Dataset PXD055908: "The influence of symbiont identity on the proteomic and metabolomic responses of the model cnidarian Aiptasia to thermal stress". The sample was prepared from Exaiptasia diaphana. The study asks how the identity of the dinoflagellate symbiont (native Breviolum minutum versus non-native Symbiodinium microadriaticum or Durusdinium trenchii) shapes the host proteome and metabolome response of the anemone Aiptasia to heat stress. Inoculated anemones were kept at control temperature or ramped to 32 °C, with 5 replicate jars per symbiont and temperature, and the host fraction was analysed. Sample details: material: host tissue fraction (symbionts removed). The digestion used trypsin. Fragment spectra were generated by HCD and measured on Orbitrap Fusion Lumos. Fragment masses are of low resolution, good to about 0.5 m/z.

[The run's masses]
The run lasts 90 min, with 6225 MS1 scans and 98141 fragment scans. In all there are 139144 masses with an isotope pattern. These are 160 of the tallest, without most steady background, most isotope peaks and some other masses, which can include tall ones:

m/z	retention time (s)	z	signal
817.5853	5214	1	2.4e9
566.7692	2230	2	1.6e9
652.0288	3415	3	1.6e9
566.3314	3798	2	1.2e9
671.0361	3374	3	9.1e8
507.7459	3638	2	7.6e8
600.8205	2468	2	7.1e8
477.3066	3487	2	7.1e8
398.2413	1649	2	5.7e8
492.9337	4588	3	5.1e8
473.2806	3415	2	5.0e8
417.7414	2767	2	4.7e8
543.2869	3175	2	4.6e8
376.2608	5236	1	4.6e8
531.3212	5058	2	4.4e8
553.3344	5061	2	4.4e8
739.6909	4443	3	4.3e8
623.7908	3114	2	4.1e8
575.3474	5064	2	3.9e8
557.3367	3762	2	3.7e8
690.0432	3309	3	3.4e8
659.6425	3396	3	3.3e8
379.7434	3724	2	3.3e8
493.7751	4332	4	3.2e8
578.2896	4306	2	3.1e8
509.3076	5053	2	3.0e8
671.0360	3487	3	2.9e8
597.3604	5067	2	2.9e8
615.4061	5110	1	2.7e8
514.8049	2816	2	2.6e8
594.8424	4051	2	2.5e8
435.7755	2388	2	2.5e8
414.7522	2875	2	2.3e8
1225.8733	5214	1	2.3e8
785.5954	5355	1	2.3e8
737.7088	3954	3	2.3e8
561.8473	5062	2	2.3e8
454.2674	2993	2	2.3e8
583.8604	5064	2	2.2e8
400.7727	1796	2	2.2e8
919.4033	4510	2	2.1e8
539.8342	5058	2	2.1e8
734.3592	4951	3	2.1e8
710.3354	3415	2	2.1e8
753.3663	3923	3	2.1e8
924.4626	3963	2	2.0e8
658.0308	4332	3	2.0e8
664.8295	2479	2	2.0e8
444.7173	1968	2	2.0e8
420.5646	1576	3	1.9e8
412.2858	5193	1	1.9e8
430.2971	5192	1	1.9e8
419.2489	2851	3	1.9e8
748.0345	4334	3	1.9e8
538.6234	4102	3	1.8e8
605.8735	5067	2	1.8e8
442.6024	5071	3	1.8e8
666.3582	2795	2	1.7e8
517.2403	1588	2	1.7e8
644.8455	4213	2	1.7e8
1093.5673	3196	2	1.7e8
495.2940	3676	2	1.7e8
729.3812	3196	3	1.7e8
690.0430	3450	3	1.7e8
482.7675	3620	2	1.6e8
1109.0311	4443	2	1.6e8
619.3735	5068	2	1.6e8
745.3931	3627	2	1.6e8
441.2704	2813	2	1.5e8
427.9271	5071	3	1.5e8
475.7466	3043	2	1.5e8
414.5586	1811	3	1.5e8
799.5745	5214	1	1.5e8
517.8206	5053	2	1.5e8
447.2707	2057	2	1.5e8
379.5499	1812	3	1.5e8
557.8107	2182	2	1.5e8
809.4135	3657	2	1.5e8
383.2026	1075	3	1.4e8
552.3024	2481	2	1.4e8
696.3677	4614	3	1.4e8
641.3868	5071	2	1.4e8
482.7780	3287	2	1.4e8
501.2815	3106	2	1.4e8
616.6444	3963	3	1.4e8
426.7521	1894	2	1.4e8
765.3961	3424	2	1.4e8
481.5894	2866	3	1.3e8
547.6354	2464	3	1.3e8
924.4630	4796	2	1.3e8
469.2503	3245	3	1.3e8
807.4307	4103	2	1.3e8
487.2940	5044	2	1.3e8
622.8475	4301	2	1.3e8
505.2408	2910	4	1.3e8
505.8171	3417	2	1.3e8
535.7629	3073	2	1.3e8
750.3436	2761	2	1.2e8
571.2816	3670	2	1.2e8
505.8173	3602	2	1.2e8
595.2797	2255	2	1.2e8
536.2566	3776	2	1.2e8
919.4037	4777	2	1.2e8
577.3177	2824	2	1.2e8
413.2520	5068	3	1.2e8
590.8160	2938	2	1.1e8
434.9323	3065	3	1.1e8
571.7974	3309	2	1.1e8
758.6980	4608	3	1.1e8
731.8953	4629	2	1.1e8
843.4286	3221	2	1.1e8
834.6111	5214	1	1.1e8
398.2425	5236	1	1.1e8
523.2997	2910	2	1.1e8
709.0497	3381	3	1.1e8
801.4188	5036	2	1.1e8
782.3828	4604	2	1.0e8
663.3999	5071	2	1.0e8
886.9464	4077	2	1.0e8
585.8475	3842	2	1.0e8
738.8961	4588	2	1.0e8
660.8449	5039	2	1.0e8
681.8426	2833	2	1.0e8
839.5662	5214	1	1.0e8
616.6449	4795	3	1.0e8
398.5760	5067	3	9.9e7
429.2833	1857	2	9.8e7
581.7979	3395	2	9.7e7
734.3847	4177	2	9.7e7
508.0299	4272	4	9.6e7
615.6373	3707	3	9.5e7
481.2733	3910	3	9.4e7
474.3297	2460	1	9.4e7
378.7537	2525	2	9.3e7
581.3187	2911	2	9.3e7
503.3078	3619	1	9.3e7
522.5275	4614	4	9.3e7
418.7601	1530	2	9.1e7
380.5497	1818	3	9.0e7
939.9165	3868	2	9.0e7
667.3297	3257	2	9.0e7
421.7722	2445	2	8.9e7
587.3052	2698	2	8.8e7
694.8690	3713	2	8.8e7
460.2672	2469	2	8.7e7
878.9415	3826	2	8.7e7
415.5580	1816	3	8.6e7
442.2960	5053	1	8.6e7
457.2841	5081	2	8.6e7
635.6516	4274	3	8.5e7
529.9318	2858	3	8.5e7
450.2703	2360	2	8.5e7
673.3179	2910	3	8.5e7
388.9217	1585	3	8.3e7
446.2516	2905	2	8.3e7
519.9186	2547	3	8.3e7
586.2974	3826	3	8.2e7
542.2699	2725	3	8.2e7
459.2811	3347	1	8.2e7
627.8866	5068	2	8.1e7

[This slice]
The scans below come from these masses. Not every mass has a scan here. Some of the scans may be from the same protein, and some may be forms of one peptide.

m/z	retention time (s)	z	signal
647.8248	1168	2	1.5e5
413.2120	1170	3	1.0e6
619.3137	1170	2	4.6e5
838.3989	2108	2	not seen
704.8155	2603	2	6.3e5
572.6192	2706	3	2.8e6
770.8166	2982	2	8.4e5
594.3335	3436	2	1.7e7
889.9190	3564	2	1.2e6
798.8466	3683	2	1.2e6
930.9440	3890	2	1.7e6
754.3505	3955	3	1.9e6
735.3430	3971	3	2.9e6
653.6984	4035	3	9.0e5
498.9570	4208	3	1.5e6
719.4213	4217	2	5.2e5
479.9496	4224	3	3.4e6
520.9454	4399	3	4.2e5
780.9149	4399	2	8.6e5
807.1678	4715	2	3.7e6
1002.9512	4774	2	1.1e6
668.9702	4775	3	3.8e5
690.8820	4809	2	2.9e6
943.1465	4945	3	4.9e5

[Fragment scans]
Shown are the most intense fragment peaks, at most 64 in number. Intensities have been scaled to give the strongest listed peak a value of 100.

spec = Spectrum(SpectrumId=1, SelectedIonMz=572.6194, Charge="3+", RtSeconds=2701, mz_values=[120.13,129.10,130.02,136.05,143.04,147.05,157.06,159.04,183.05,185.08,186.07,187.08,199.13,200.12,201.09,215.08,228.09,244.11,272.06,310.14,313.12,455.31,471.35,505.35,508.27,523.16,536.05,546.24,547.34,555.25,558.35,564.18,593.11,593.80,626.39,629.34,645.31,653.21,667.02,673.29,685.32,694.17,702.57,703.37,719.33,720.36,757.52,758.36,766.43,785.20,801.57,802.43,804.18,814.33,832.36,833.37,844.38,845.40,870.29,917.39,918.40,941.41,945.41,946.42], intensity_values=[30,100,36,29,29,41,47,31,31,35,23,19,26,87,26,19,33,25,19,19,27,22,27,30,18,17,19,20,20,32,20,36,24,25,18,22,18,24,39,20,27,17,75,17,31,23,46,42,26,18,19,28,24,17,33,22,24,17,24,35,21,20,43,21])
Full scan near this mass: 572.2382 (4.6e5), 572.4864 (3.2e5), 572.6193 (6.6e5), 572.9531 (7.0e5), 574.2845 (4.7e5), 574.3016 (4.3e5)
Identified fragments:
- y1, 147.05
- y2, 310.14
- y7, 870.29
- y8, 941.41
- y8++, 471.35
- y9++, 536.05
- y10++, 593.11
- y11++, 667.02
- y12++, 702.57
- y13++, 766.43
- b2, 185.08
- b3, 313.12
- b14++, 785.20
- y1-H2O, 129.10
- b6-NH3, 629.34
- a2, 157.06
- immonium F, 120.13
- immonium Y, 136.05
Candidate peptides:
  LAQAFDEAGNKNFYK - 0.99

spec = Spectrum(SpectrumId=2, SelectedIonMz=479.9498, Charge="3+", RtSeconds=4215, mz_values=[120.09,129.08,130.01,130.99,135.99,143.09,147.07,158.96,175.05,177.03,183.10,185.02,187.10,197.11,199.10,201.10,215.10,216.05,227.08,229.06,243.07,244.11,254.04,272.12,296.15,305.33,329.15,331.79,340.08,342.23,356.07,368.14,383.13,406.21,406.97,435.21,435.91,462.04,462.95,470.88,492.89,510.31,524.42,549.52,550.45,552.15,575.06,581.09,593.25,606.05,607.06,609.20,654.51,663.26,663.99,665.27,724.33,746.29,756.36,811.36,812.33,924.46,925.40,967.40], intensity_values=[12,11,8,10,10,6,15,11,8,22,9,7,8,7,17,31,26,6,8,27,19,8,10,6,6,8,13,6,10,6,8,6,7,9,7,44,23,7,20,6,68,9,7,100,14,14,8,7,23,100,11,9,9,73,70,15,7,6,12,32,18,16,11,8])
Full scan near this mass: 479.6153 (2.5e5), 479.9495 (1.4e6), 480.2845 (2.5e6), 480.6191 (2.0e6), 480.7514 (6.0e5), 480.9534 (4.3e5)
Identified fragments:
- y1, 147.07
- y3++, 187.10
- y4, 510.31
- y5, 609.20
- y6, 724.33
- y7, 811.36
- y8, 924.46
- y8++, 462.95
- b2, 158.96
- b3, 272.12
- b4++, 201.10
- y1-H2O, 129.08
- y2-NH3, 243.07
- b3-H2O, 254.04
- b4-H2O, 383.13
- b10-H2O++, 524.42
- y5++ or b6-H2O++, 305.33
- y7++ or b8-H2O++, 406.21
- y7 isotope, 812.33
- y8 isotope, 925.40
Candidate peptides:
  GTIEILSDVHLIK - 0.99

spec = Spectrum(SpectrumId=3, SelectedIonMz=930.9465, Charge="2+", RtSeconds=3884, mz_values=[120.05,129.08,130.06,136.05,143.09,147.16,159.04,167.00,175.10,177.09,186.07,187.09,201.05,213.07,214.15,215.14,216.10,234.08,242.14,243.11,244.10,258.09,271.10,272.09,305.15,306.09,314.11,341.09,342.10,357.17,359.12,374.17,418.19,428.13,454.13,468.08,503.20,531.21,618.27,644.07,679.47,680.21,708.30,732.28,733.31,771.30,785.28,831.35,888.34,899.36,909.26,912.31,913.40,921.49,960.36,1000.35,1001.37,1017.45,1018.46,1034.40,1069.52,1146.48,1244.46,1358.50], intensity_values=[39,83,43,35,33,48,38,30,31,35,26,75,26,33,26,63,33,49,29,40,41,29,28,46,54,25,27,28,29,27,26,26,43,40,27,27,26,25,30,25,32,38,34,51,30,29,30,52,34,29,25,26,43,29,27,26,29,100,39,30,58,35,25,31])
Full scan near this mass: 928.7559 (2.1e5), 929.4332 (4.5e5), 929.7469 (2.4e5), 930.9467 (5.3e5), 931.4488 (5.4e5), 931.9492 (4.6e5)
Identified fragments:
- y1, 147.16
- y2, 234.08
- y3, 305.15
- y4, 418.19
- y5, 531.21
- y6, 618.27
- y7, 732.28
- y8, 831.35
- y9, 960.36
- y10, 1017.45
- y11, 1146.48
- y13, 1358.50
- y14++, 708.30
- b2, 215.14
- b3, 272.09
- b4, 359.12
- b6, 503.20
- y1-H2O, 129.08
- y12-NH3, 1244.46
- b4-H2O, 341.09
- b5-H2O, 428.13
- a2, 187.09
- a3, 244.10
- y7 isotope, 733.31
- y10 isotope, 1018.46
Candidate peptides:
  DVGSSGPDEGEVNSLLASK - 0.99

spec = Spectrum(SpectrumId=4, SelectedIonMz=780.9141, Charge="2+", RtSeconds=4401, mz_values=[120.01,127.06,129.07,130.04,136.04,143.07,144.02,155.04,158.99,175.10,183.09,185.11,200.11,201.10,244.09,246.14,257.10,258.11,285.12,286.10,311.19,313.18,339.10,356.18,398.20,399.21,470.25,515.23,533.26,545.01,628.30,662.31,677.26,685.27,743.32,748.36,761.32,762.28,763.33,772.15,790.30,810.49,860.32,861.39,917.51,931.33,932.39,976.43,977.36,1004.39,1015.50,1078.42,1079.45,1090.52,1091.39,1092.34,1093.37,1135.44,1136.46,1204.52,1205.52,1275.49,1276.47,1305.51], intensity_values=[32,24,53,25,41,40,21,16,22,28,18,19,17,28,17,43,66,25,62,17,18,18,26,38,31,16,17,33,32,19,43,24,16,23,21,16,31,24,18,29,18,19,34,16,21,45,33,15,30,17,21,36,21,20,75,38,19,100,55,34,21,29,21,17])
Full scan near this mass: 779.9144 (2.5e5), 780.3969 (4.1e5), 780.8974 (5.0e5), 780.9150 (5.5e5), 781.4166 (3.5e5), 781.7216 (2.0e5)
Identified fragments:
- y1, 175.10
- y5, 533.26
- y6, 662.31
- y7, 761.32
- y8, 860.32
- y9, 931.33
- y10, 1078.42
- y11, 1135.44
- y13, 1305.51
- b2, 155.04
- b4, 313.18
- y5-H2O, 515.23
- a2, 127.06
- y7-H2O or y15-H2O++, 743.32
- immonium F, 120.01
- y8 isotope, 861.39
- y9 isotope, 932.39
- y10 isotope, 1079.45
- y11 isotope, 1136.46
Candidate peptides:
  GPTGLGFAVVEGPGFR - 0.99

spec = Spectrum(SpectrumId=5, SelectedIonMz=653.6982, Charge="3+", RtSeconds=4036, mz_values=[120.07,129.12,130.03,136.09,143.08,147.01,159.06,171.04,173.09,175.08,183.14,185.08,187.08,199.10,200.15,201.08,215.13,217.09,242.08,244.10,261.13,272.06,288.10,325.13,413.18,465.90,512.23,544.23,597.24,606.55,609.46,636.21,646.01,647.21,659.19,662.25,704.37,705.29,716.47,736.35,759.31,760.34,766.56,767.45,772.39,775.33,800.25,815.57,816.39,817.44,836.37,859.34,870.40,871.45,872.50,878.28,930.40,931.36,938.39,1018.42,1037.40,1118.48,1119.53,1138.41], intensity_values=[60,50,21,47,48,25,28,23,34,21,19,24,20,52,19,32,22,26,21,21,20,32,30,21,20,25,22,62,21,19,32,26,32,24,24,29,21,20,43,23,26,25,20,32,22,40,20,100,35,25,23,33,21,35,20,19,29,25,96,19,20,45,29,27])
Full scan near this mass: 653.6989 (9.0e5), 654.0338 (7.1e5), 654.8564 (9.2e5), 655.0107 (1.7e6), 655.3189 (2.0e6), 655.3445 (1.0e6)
Identified fragments:
- y1, 147.01
- y5, 659.19
- y6, 772.39
- y7, 859.34
- y8, 930.40
- y8++, 465.90
- y10, 1118.48
- y11++, 609.46
- y13++, 716.47
- y15++, 815.57
- y15+++, 544.23
- b2, 217.09
- y1-H2O, 129.12
- y4-H2O, 512.23
- y10 isotope, 1119.53
Candidate peptides:
  ESIPTTLVSTASLENLRK - 0.99

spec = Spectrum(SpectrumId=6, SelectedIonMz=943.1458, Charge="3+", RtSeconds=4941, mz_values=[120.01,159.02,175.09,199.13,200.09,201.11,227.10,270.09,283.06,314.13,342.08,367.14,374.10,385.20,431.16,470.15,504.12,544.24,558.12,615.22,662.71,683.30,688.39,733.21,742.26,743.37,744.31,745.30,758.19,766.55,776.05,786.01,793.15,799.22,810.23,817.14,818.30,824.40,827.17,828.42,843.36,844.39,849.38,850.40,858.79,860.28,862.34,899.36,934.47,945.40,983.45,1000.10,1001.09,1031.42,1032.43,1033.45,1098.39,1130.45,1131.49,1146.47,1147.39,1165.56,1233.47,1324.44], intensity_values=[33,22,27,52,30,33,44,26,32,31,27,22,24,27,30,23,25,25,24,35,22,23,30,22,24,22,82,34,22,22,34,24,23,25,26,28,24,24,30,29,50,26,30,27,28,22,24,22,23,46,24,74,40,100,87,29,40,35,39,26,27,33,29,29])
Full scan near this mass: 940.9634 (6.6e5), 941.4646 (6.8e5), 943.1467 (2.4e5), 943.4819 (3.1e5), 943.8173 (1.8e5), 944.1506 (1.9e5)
Identified fragments:
- y1, 175.09
- y4, 431.16
- y5, 544.24
- y6, 615.22
- y7, 744.31
- y8, 843.36
- y10, 1031.42
- y11, 1130.45
- y15++, 810.23
- y22++, 1165.56
- b2, 227.10
- b3, 314.13
- b4, 385.20
- b13, 1324.44
- b13++, 662.71
- b15++, 776.05
- b16++, 849.38
- y3-H2O, 342.08
- b4-H2O, 367.14
- a2, 199.13
- b17++ or y26-H2O+++, 899.36
- immonium F, 120.01
- y7 isotope, 745.30
- y8 isotope, 844.39
Candidate peptides:
  IISAISQSNHASDPEFVSTVEALAQGR - 0.99

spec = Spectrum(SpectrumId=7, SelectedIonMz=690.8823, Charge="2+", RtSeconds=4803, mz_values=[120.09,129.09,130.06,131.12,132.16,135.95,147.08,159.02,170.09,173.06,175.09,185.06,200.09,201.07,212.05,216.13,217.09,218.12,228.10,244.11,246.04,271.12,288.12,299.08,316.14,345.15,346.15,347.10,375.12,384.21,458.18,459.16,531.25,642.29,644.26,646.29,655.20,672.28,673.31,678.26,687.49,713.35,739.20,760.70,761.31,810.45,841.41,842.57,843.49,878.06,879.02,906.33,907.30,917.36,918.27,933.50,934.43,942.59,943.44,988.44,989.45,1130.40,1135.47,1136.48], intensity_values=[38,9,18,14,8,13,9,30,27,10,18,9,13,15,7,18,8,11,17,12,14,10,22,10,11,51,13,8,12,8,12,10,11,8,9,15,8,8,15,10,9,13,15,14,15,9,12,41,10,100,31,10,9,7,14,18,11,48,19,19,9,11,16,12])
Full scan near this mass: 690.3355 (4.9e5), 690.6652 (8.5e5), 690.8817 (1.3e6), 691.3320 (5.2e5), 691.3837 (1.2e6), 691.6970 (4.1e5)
Identified fragments:
- y1, 147.08
- y3, 345.15
- y4, 458.18
- y6, 642.29
- y7, 713.35
- y8, 841.41
- y9, 988.44
- y10, 1135.47
- b1, 159.02
- b2, 246.04
- b6, 739.20
- y1-H2O, 129.09
- b2-H2O, 228.10
- b3-H2O, 375.12
- b8-NH3, 906.33
- a2, 218.12
- immonium F, 120.09
- y9 isotope, 989.45
- y10 isotope, 1136.48
Candidate peptides:
  [Carbamidomethyl]-TSFFQALAIPTK - 0.80

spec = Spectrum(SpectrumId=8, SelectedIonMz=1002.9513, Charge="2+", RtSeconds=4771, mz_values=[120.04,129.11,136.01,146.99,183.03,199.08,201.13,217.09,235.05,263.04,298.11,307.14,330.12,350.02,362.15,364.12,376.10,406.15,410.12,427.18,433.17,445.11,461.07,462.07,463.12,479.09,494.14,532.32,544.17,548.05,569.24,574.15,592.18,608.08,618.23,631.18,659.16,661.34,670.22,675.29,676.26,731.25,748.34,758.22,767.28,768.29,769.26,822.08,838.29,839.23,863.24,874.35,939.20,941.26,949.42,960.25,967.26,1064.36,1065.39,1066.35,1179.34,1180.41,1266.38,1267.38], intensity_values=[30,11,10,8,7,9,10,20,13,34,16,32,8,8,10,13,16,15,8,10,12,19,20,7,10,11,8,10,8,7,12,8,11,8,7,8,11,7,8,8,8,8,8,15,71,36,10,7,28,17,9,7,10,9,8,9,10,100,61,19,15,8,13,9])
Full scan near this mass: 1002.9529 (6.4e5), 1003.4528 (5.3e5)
Identified fragments:
- y1, 146.99
- y2, 307.14
- y3, 406.15
- y4, 569.24
- y5, 670.22
- y6, 767.28
- y7, 838.29
- y8, 967.26
- y9, 1064.36
- y10, 1179.34
- y11, 1266.38
- b2, 263.04
- b3, 376.10
- b4, 463.12
- b5, 592.18
- b8, 941.26
- y1-H2O, 129.11
- b4-H2O, 445.11
- b5-H2O, 574.15
- a2, 235.05
- immonium Y, 136.01
- y6 isotope, 768.29
- y7 isotope, 839.23
- y9 isotope, 1065.39
- y10 isotope, 1180.41
- y11 isotope, 1267.38
Candidate peptides:
  FDLSEFSDPEAPTYVC[Carbamidomethyl]K - 0.99

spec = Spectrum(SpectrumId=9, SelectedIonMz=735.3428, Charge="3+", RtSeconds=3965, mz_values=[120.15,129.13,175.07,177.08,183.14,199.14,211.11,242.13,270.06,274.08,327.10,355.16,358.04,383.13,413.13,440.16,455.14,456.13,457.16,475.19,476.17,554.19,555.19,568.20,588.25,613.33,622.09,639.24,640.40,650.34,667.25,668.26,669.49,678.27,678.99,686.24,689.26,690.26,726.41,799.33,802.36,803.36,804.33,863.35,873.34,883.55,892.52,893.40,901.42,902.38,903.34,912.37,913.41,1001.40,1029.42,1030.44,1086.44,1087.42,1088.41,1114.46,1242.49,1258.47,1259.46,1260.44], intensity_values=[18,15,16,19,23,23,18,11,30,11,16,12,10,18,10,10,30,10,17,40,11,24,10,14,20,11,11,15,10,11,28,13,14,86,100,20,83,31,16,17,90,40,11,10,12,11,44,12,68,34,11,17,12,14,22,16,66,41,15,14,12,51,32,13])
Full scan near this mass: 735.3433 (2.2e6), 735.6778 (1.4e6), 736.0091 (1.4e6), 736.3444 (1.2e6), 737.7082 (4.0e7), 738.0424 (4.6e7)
Identified fragments:
- y3, 413.13
- y5, 686.24
- y6, 799.33
- y7, 912.37
- y15++, 892.52
- b9++, 475.19
- b18++, 1029.42
- y1-H2O, 129.13
- y15-H2O++, 883.55
- b3-H2O, 274.08
- a2, 177.08
- immonium F, 120.15
- y7 isotope, 913.41
Candidate peptides:
  GFSEPSDNNC[Carbamidomethyl]AILLSWHEK - 0.90

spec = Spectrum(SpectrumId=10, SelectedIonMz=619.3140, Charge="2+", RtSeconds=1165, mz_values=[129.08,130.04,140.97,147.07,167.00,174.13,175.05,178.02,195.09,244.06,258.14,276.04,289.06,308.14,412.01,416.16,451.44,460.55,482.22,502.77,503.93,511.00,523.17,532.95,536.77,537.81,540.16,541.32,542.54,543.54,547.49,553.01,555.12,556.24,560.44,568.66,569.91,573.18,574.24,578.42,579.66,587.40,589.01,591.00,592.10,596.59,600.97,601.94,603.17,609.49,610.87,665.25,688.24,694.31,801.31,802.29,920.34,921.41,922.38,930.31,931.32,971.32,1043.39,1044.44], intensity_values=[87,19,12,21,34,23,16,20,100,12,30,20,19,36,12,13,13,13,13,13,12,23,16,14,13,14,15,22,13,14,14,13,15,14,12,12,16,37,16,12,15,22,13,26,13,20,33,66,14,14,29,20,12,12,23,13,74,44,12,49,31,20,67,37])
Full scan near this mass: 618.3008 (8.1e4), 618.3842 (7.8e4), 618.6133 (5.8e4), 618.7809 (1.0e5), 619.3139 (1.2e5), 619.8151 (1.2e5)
Identified fragments:
- y1, 147.07
- y2, 276.04
- y5, 573.18
- y7, 801.31
- y8, 930.31
- y9, 1043.39
- b2, 195.09
- b3, 308.14
- b6, 665.25
- y1-H2O, 129.08
- a2, 167.00
- a5, 523.17
- y5 isotope, 574.24
- y7 isotope, 802.29
- y8 isotope, 931.32
- y9 isotope, 1044.44
Candidate peptides:
  GHLENNPSLEK - 0.99

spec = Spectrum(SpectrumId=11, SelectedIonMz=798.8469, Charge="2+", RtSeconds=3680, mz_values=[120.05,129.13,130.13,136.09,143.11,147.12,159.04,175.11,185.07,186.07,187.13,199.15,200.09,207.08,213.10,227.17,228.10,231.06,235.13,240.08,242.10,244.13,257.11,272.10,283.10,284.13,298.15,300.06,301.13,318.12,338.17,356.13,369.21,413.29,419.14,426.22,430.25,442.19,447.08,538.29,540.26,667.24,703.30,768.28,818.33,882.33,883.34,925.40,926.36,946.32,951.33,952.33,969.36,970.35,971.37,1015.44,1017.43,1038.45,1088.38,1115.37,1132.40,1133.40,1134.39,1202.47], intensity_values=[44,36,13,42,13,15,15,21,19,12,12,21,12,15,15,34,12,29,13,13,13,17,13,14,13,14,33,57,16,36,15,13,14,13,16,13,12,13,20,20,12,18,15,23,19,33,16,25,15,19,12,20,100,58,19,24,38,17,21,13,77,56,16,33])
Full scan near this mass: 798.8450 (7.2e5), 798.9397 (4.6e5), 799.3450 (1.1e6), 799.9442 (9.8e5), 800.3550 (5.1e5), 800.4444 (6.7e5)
Identified fragments:
- y1, 175.11
- y2, 338.17
- y4, 538.29
- y5, 667.24
- y6, 768.28
- y7, 882.33
- y8, 969.36
- y9, 1132.40
- b2, 231.06
- b3, 318.12
- y8-H2O, 951.33
- y8-NH3, 952.33
- y9-NH3, 1115.37
- b2-H2O, 213.10
- b3-H2O, 300.06
- b4-H2O, 447.08
- immonium F, 120.05
- immonium Y, 136.09
- y7 isotope, 883.34
- y8 isotope, 970.35
- y9 isotope, 1133.40
Candidate peptides:
  DDSFYSNTESLYR - 0.99

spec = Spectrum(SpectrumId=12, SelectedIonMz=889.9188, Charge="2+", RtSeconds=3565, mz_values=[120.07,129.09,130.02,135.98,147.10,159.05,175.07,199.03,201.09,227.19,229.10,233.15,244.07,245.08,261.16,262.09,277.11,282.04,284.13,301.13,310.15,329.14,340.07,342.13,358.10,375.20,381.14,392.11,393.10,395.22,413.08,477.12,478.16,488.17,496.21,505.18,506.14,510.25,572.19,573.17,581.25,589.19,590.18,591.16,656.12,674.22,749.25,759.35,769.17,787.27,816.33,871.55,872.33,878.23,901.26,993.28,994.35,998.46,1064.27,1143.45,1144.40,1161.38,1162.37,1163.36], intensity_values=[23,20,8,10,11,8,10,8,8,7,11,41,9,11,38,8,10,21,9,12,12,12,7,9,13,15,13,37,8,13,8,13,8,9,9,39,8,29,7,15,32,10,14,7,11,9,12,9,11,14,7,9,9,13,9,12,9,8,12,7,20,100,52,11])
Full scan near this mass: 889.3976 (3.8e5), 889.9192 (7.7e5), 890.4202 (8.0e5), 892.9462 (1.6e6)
Identified fragments:
- y1, 147.10
- y3, 375.20
- y4, 488.17
- y5, 589.19
- y6, 749.25
- y7, 878.23
- y8, 993.28
- y9, 1064.27
- y10, 1161.38
- y10++, 581.25
- b4, 505.18
- b8, 901.26
- y1-H2O, 129.09
- y3-NH3, 358.10
- y10-H2O, 1143.45
- y10-NH3, 1144.40
- a2, 233.15
- a4, 477.12
- a5, 590.18
- y2-NH3 or b2-NH3, 244.07
- y2 or b2, 261.16
- immonium F, 120.07
- b4 isotope, 506.14
- y8 isotope, 994.35
- y10 isotope, 1162.37
Candidate peptides:
  IFEDLPADEC[Carbamidomethyl]TINNK - 0.99

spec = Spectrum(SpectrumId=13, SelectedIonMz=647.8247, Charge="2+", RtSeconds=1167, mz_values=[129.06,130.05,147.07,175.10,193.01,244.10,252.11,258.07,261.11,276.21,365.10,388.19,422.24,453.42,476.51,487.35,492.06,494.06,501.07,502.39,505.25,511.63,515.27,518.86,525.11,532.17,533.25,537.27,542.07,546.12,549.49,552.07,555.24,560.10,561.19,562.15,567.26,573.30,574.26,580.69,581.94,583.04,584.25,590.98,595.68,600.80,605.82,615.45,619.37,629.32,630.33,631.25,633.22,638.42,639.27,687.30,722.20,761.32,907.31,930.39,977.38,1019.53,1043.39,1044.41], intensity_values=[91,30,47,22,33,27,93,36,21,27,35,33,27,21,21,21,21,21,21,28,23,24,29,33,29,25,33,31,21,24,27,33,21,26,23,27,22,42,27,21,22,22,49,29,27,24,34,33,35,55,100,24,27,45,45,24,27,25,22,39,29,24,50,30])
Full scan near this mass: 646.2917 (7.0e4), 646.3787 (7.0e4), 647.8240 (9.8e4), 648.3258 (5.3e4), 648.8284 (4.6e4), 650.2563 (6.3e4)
Identified fragments:
- y1, 147.07
- y2, 276.21
- y5, 573.30
- y6, 687.30
- y8, 930.39
- y9, 1043.39
- y10++, 590.98
- b2, 252.11
- b3, 365.10
- b4, 494.06
- b6, 722.20
- b9, 1019.53
- y1-H2O, 129.06
- y5-H2O, 555.24
- y9 isotope, 1044.41
Candidate peptides:
  [Carbamidomethyl]-GHLENNPSLEK - 0.40
  GH[Carbamidomethyl]LENNPSLEK - 0.35
The site of the modification is ambiguous.

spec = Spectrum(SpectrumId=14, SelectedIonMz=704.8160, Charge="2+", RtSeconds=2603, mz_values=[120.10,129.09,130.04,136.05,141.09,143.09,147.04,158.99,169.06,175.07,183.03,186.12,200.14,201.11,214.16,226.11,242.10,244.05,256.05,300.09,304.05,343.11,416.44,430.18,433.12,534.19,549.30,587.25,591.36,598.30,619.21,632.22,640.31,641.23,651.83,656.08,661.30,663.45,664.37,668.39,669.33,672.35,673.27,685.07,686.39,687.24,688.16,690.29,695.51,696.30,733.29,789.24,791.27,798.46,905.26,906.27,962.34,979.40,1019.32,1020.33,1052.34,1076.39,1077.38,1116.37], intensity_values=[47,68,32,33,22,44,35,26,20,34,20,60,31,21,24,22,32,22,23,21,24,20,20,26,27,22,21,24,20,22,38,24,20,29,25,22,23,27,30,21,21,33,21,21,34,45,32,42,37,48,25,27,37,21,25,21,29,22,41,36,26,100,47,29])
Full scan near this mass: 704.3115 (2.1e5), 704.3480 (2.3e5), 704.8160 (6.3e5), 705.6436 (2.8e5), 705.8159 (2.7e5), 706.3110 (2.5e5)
Identified fragments:
- y1, 175.07
- y2, 304.05
- y3, 433.12
- y4, 619.21
- y5, 690.29
- y6, 791.27
- y7, 905.26
- y8, 962.34
- y9, 1019.32
- y10, 1076.39
- b2, 186.12
- b2-NH3, 169.06
- b5-NH3, 430.18
- precursor-H2O++, 695.51
- immonium F, 120.10
- immonium W, 158.99
- y10 isotope, 1077.38
Candidate peptides:
  ANFGGGNTAWEER - 0.99

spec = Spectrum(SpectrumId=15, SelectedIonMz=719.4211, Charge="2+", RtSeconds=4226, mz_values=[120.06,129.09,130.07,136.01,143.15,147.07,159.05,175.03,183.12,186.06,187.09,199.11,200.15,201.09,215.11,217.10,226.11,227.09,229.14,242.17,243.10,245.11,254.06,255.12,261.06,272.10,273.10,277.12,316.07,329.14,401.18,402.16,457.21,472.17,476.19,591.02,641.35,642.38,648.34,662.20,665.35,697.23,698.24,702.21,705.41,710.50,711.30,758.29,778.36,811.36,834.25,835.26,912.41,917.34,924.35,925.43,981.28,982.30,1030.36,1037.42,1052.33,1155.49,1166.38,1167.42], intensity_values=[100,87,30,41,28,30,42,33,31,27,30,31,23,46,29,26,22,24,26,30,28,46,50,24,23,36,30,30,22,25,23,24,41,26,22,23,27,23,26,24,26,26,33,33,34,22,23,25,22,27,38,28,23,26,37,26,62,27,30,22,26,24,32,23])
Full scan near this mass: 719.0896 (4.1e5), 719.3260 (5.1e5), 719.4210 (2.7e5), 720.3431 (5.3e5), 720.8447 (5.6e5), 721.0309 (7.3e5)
The same neutral mass as scan 2, at another charge and at about the same time. The peaks in common include scan 2's b2, b3, y1 and y8.
Identified fragments:
- y1, 147.07
- y8, 924.35
- b2, 159.05
- b3, 272.10
- b4, 401.18
- y1-H2O, 129.09
- y2-H2O, 242.17
- b3-H2O, 254.06
- y7 or b8-H2O, 811.36
- precursor-H2O++, 710.50
- y8 isotope, 925.43
Candidate peptides:
  GTIEILSDVHLIK - 0.99

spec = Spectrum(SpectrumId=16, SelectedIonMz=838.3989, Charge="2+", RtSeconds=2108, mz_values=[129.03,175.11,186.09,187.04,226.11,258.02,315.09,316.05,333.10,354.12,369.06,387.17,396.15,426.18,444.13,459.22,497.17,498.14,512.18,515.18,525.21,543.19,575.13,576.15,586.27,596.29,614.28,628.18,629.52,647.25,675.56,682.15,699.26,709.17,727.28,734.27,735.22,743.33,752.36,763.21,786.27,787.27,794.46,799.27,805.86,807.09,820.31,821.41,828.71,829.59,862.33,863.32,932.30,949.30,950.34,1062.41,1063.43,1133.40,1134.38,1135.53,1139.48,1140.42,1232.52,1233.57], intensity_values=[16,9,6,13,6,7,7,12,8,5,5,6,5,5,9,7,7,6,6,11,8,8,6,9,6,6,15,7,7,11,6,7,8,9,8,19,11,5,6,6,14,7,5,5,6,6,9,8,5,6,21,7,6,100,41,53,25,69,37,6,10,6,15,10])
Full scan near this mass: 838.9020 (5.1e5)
Identified fragments:
- y1, 175.11
- y3, 333.10
- y6, 576.15
- y7, 647.25
- y8, 734.27
- y9, 862.33
- y10, 949.30
- y11, 1062.41
- y12, 1133.40
- y13, 1232.52
- b2, 129.03
- b3, 186.09
- b5, 444.13
- b6, 543.19
- b7, 614.28
- b8, 727.28
- y2-H2O, 258.02
- y3-NH3, 316.05
- y10-NH3, 932.30
- b5-H2O, 426.18
- b6-H2O, 525.21
- b7-H2O, 596.29
- b8-H2O, 709.17
- b13-H2O, 1139.48
- a6, 515.18
- a7, 586.27
- a8, 699.26
- y8 isotope, 735.22
- y9 isotope, 863.32
- y10 isotope, 950.34
- y11 isotope, 1063.43
- y12 isotope, 1134.38
- y13 isotope, 1233.57
Candidate peptides:
  GAGEEVAISQSAGGEGTR - 0.99

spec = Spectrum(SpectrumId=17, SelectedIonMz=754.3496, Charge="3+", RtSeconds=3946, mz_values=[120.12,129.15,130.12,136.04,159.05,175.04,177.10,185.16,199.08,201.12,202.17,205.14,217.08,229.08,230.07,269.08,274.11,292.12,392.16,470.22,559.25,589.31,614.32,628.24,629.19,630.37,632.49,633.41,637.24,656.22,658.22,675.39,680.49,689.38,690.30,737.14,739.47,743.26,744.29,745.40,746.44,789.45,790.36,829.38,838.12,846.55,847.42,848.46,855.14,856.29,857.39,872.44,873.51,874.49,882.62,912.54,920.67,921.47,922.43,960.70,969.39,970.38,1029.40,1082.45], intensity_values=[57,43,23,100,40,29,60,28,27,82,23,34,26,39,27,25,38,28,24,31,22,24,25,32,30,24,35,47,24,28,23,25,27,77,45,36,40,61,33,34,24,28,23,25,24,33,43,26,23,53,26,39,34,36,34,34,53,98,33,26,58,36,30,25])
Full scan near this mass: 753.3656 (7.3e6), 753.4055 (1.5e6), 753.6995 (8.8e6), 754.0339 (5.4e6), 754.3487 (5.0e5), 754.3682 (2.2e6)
Compared with scan 9, this peptide measures about 57.02 Da heavier. Shifted by that mass, divided by the ion's charge: scan 9's y3 to 470.22, y5 to 743.26, y6 to 856.29, y7 to 969.39, y15++ to 920.67.
Identified fragments:
- y3, 470.22
- y4, 656.22
- y5, 743.26
- y6, 856.29
- y7, 969.39
- y8, 1082.45
- y13++, 829.38
- y14++, 872.44
- y15++, 920.67
- y15+++, 614.32
- y17++, 1029.40
- b2, 205.14
- b3, 292.12
- a2, 177.10
- immonium F, 120.12
- immonium W, 159.05
- y5 isotope, 744.29
- y6 isotope, 857.39
- y7 isotope, 970.38
Candidate peptides:
  GFSEPSDNNC[Carbamidomethyl]AILLSWH[Carbamidomethyl]EK - 0.55
  GFSEPSDNNC[Carbamidomethyl]AILLSWHE[Carbamidomethyl]K - 0.20
The site of the modification is ambiguous.

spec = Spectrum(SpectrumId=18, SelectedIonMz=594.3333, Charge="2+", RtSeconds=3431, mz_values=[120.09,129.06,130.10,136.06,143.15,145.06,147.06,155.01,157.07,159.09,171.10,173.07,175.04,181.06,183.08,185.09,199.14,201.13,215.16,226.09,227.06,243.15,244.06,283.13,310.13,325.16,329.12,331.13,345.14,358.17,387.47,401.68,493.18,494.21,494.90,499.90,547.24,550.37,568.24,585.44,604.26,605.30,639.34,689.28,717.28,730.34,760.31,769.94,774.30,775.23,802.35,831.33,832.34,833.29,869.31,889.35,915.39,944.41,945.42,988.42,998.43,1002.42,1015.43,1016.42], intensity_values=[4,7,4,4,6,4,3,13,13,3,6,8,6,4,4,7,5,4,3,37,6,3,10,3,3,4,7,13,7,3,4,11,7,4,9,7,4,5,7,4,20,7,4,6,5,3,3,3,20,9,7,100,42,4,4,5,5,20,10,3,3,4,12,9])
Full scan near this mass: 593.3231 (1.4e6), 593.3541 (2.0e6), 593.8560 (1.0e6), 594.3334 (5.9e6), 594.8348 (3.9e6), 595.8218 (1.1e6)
Identified fragments:
- y1, 175.04
- y4, 547.24
- y5, 604.26
- y6, 717.28
- y7, 774.30
- y8, 831.33
- y9, 944.41
- y10, 1015.43
- b2, 173.07
- b3, 244.06
- y1-H2O, 157.07
- y10-NH3, 998.43
- b2-H2O, 155.01
- b3-H2O, 226.09
- a2, 145.06
- a4, 329.12
- y5 isotope, 605.30
- y7 isotope, 775.23
- y8 isotope, 832.34
- y9 isotope, 945.42
- y10 isotope, 1016.42
Candidate peptides:
  ATAIGGLGC[Carbamidomethyl]IVR - 0.99

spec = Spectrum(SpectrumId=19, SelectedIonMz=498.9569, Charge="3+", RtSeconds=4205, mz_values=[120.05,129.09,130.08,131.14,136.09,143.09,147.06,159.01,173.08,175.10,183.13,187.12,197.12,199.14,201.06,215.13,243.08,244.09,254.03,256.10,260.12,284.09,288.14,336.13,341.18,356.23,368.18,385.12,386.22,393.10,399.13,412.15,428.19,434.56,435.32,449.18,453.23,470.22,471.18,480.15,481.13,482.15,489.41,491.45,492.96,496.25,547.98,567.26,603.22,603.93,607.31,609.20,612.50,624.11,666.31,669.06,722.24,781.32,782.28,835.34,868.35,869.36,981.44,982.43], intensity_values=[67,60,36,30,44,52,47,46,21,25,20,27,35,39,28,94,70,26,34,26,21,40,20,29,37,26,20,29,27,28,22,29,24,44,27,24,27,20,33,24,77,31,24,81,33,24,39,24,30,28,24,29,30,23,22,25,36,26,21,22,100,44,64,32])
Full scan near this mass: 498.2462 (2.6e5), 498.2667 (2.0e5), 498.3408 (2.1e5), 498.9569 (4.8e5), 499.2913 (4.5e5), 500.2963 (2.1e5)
Relative to scan 15, the neutral mass is about 57.02 Da heavier. Recurring here: that scan's b2 and y1. Shifted by that mass: scan 15's y8 to 981.44.
Identified fragments:
- y1, 147.06
- y2, 260.12
- y3++, 187.12
- y4, 567.26
- y5, 666.31
- y6, 781.32
- y7, 868.35
- y7++, 434.56
- y8, 981.44
- y8++, 491.45
- y9++, 547.98
- y10++, 612.50
- y11++, 669.06
- y12+++, 480.15
- b2, 159.01
- y1-H2O, 129.09
- y3-NH3, 356.23
- b5-H2O, 496.25
- b6-H2O or b11-H2O++, 609.20
- precursor-H2O+++, 492.96
- y7 isotope, 869.36
- y8 isotope, 982.43
Candidate peptides:
  GTIEILSDVH[Carbamidomethyl]LIK - 0.85

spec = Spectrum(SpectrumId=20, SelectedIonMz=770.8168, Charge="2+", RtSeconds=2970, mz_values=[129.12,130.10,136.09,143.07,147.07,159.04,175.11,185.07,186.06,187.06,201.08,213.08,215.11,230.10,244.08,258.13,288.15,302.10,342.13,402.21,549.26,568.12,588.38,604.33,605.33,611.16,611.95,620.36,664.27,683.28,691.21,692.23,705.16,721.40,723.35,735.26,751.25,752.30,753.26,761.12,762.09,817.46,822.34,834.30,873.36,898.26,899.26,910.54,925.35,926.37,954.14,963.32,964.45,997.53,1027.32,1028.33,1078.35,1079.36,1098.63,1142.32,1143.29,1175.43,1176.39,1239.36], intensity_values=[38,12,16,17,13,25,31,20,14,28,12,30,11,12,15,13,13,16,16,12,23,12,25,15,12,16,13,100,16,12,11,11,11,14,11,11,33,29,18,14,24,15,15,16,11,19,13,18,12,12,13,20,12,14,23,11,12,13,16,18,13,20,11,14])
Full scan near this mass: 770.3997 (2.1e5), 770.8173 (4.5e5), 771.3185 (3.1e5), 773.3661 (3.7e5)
Identified fragments:
- y1, 175.11
- y2, 288.15
- y3, 402.21
- y4, 549.26
- y5, 664.27
- y6, 751.25
- y7, 898.26
- y8, 1027.32
- y9, 1142.32
- y10, 1239.36
- y10++, 620.36
- b2, 187.06
- b3, 302.10
- a2, 159.04
- y7 isotope, 899.26
- y8 isotope, 1028.33
- y9 isotope, 1143.29
Candidate peptides:
  DADPDEM[Oxidation]SDFNIR - 0.99

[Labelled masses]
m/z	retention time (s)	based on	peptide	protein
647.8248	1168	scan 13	[Carbamidomethyl]-GHLENNPSLEK (only a guess)	60S acidic ribosomal protein P0 (A0A913WWW9), if the peptide is right
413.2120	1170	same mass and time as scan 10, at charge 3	GHLENNPSLEK	60S acidic ribosomal protein P0 (A0A913WWW9)
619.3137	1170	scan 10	GHLENNPSLEK	60S acidic ribosomal protein P0 (A0A913WWW9)
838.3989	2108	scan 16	GAGEEVAISQSAGGEGTR	AIG1-type G domain-containing protein (A0A913WR80)
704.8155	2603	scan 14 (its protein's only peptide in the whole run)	ANFGGGNTAWEER	protein disulfide-isomerase (A0A913XPI0) (rests on one peptide)
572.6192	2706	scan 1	LAQAFDEAGNKNFYK	Uncharacterized protein (A0A913XQ72)
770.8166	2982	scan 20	DADPDEM[Oxidation]SDFNIR	AIG1-type G domain-containing protein (A0A913WR80)
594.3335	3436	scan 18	ATAIGGLGC[Carbamidomethyl]IVR	Actin-related protein 2/3 complex subunit 5 (A0A913XMZ9)
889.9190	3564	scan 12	IFEDLPADEC[Carbamidomethyl]TINNK	MACPF domain-containing protein (A0A913X0H0)
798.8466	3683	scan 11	DDSFYSNTESLYR	MACPF domain-containing protein (A0A913X0H0)
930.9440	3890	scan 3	DVGSSGPDEGEVNSLLASK	Actin-related protein 2/3 complex subunit 5 (A0A913XMZ9)
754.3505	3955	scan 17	GFSEPSDNNC[Carbamidomethyl]AILLSWH[Carbamidomethyl]EK (uncertain)	Actin-related protein 2/3 complex subunit 5 (A0A913XMZ9), if the peptide is right
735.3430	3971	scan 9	GFSEPSDNNC[Carbamidomethyl]AILLSWHEK	Actin-related protein 2/3 complex subunit 5 (A0A913XMZ9)
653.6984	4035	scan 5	ESIPTTLVSTASLENLRK	NADP-dependent oxidoreductase domain-containing protein (A0A913Y621)
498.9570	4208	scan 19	GTIEILSDVH[Carbamidomethyl]LIK	60S acidic ribosomal protein P0 (A0A913WWW9)
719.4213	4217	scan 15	GTIEILSDVHLIK	60S acidic ribosomal protein P0 (A0A913WWW9)
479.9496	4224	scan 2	GTIEILSDVHLIK	60S acidic ribosomal protein P0 (A0A913WWW9)
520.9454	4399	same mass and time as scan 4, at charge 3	GPTGLGFAVVEGPGFR	PDZ domain-containing protein (A0A913YDA3)
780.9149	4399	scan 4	GPTGLGFAVVEGPGFR	PDZ domain-containing protein (A0A913YDA3)
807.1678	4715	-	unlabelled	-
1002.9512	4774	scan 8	FDLSEFSDPEAPTYVC[Carbamidomethyl]K	MACPF domain-containing protein (A0A913X0H0)
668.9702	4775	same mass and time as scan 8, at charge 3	FDLSEFSDPEAPTYVC[Carbamidomethyl]K	MACPF domain-containing protein (A0A913X0H0)
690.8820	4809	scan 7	[Carbamidomethyl]-TSFFQALAIPTK (uncertain)	60S acidic ribosomal protein P0 (A0A913WWW9), if the peptide is right
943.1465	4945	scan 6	IISAISQSNHASDPEFVSTVEALAQGR	PDZ domain-containing protein (A0A913YDA3)

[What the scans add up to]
- Scans 2, 10, 15 and 19: 2 peptides of 60S acidic ribosomal protein P0 (A0A913WWW9). These scans cover residues 67-77 and 150-162 of its 313 residues. Scans 7 and 13 may belong here too.
- Scans 3, 9 and 18: 3 peptides of Actin-related protein 2/3 complex subunit 5 (A0A913XMZ9). These scans cover residues 29-47 and 111-141 of its 149 residues. Scan 17 may belong here too.
- Scans 4 and 6: 2 peptides of PDZ domain-containing protein (A0A913YDA3). These scans cover residues 127-153 and 1436-1451 of its 1918 residues.
- Scans 8, 11 and 12: 3 peptides of MACPF domain-containing protein (A0A913X0H0). These scans cover residues 77-91, 98-110 and 369-385 of its 493 residues.
- Scans 16 and 20: 2 peptides of AIG1-type G domain-containing protein (A0A913WR80). These scans cover residues 34-46 and 70-87 of its 313 residues.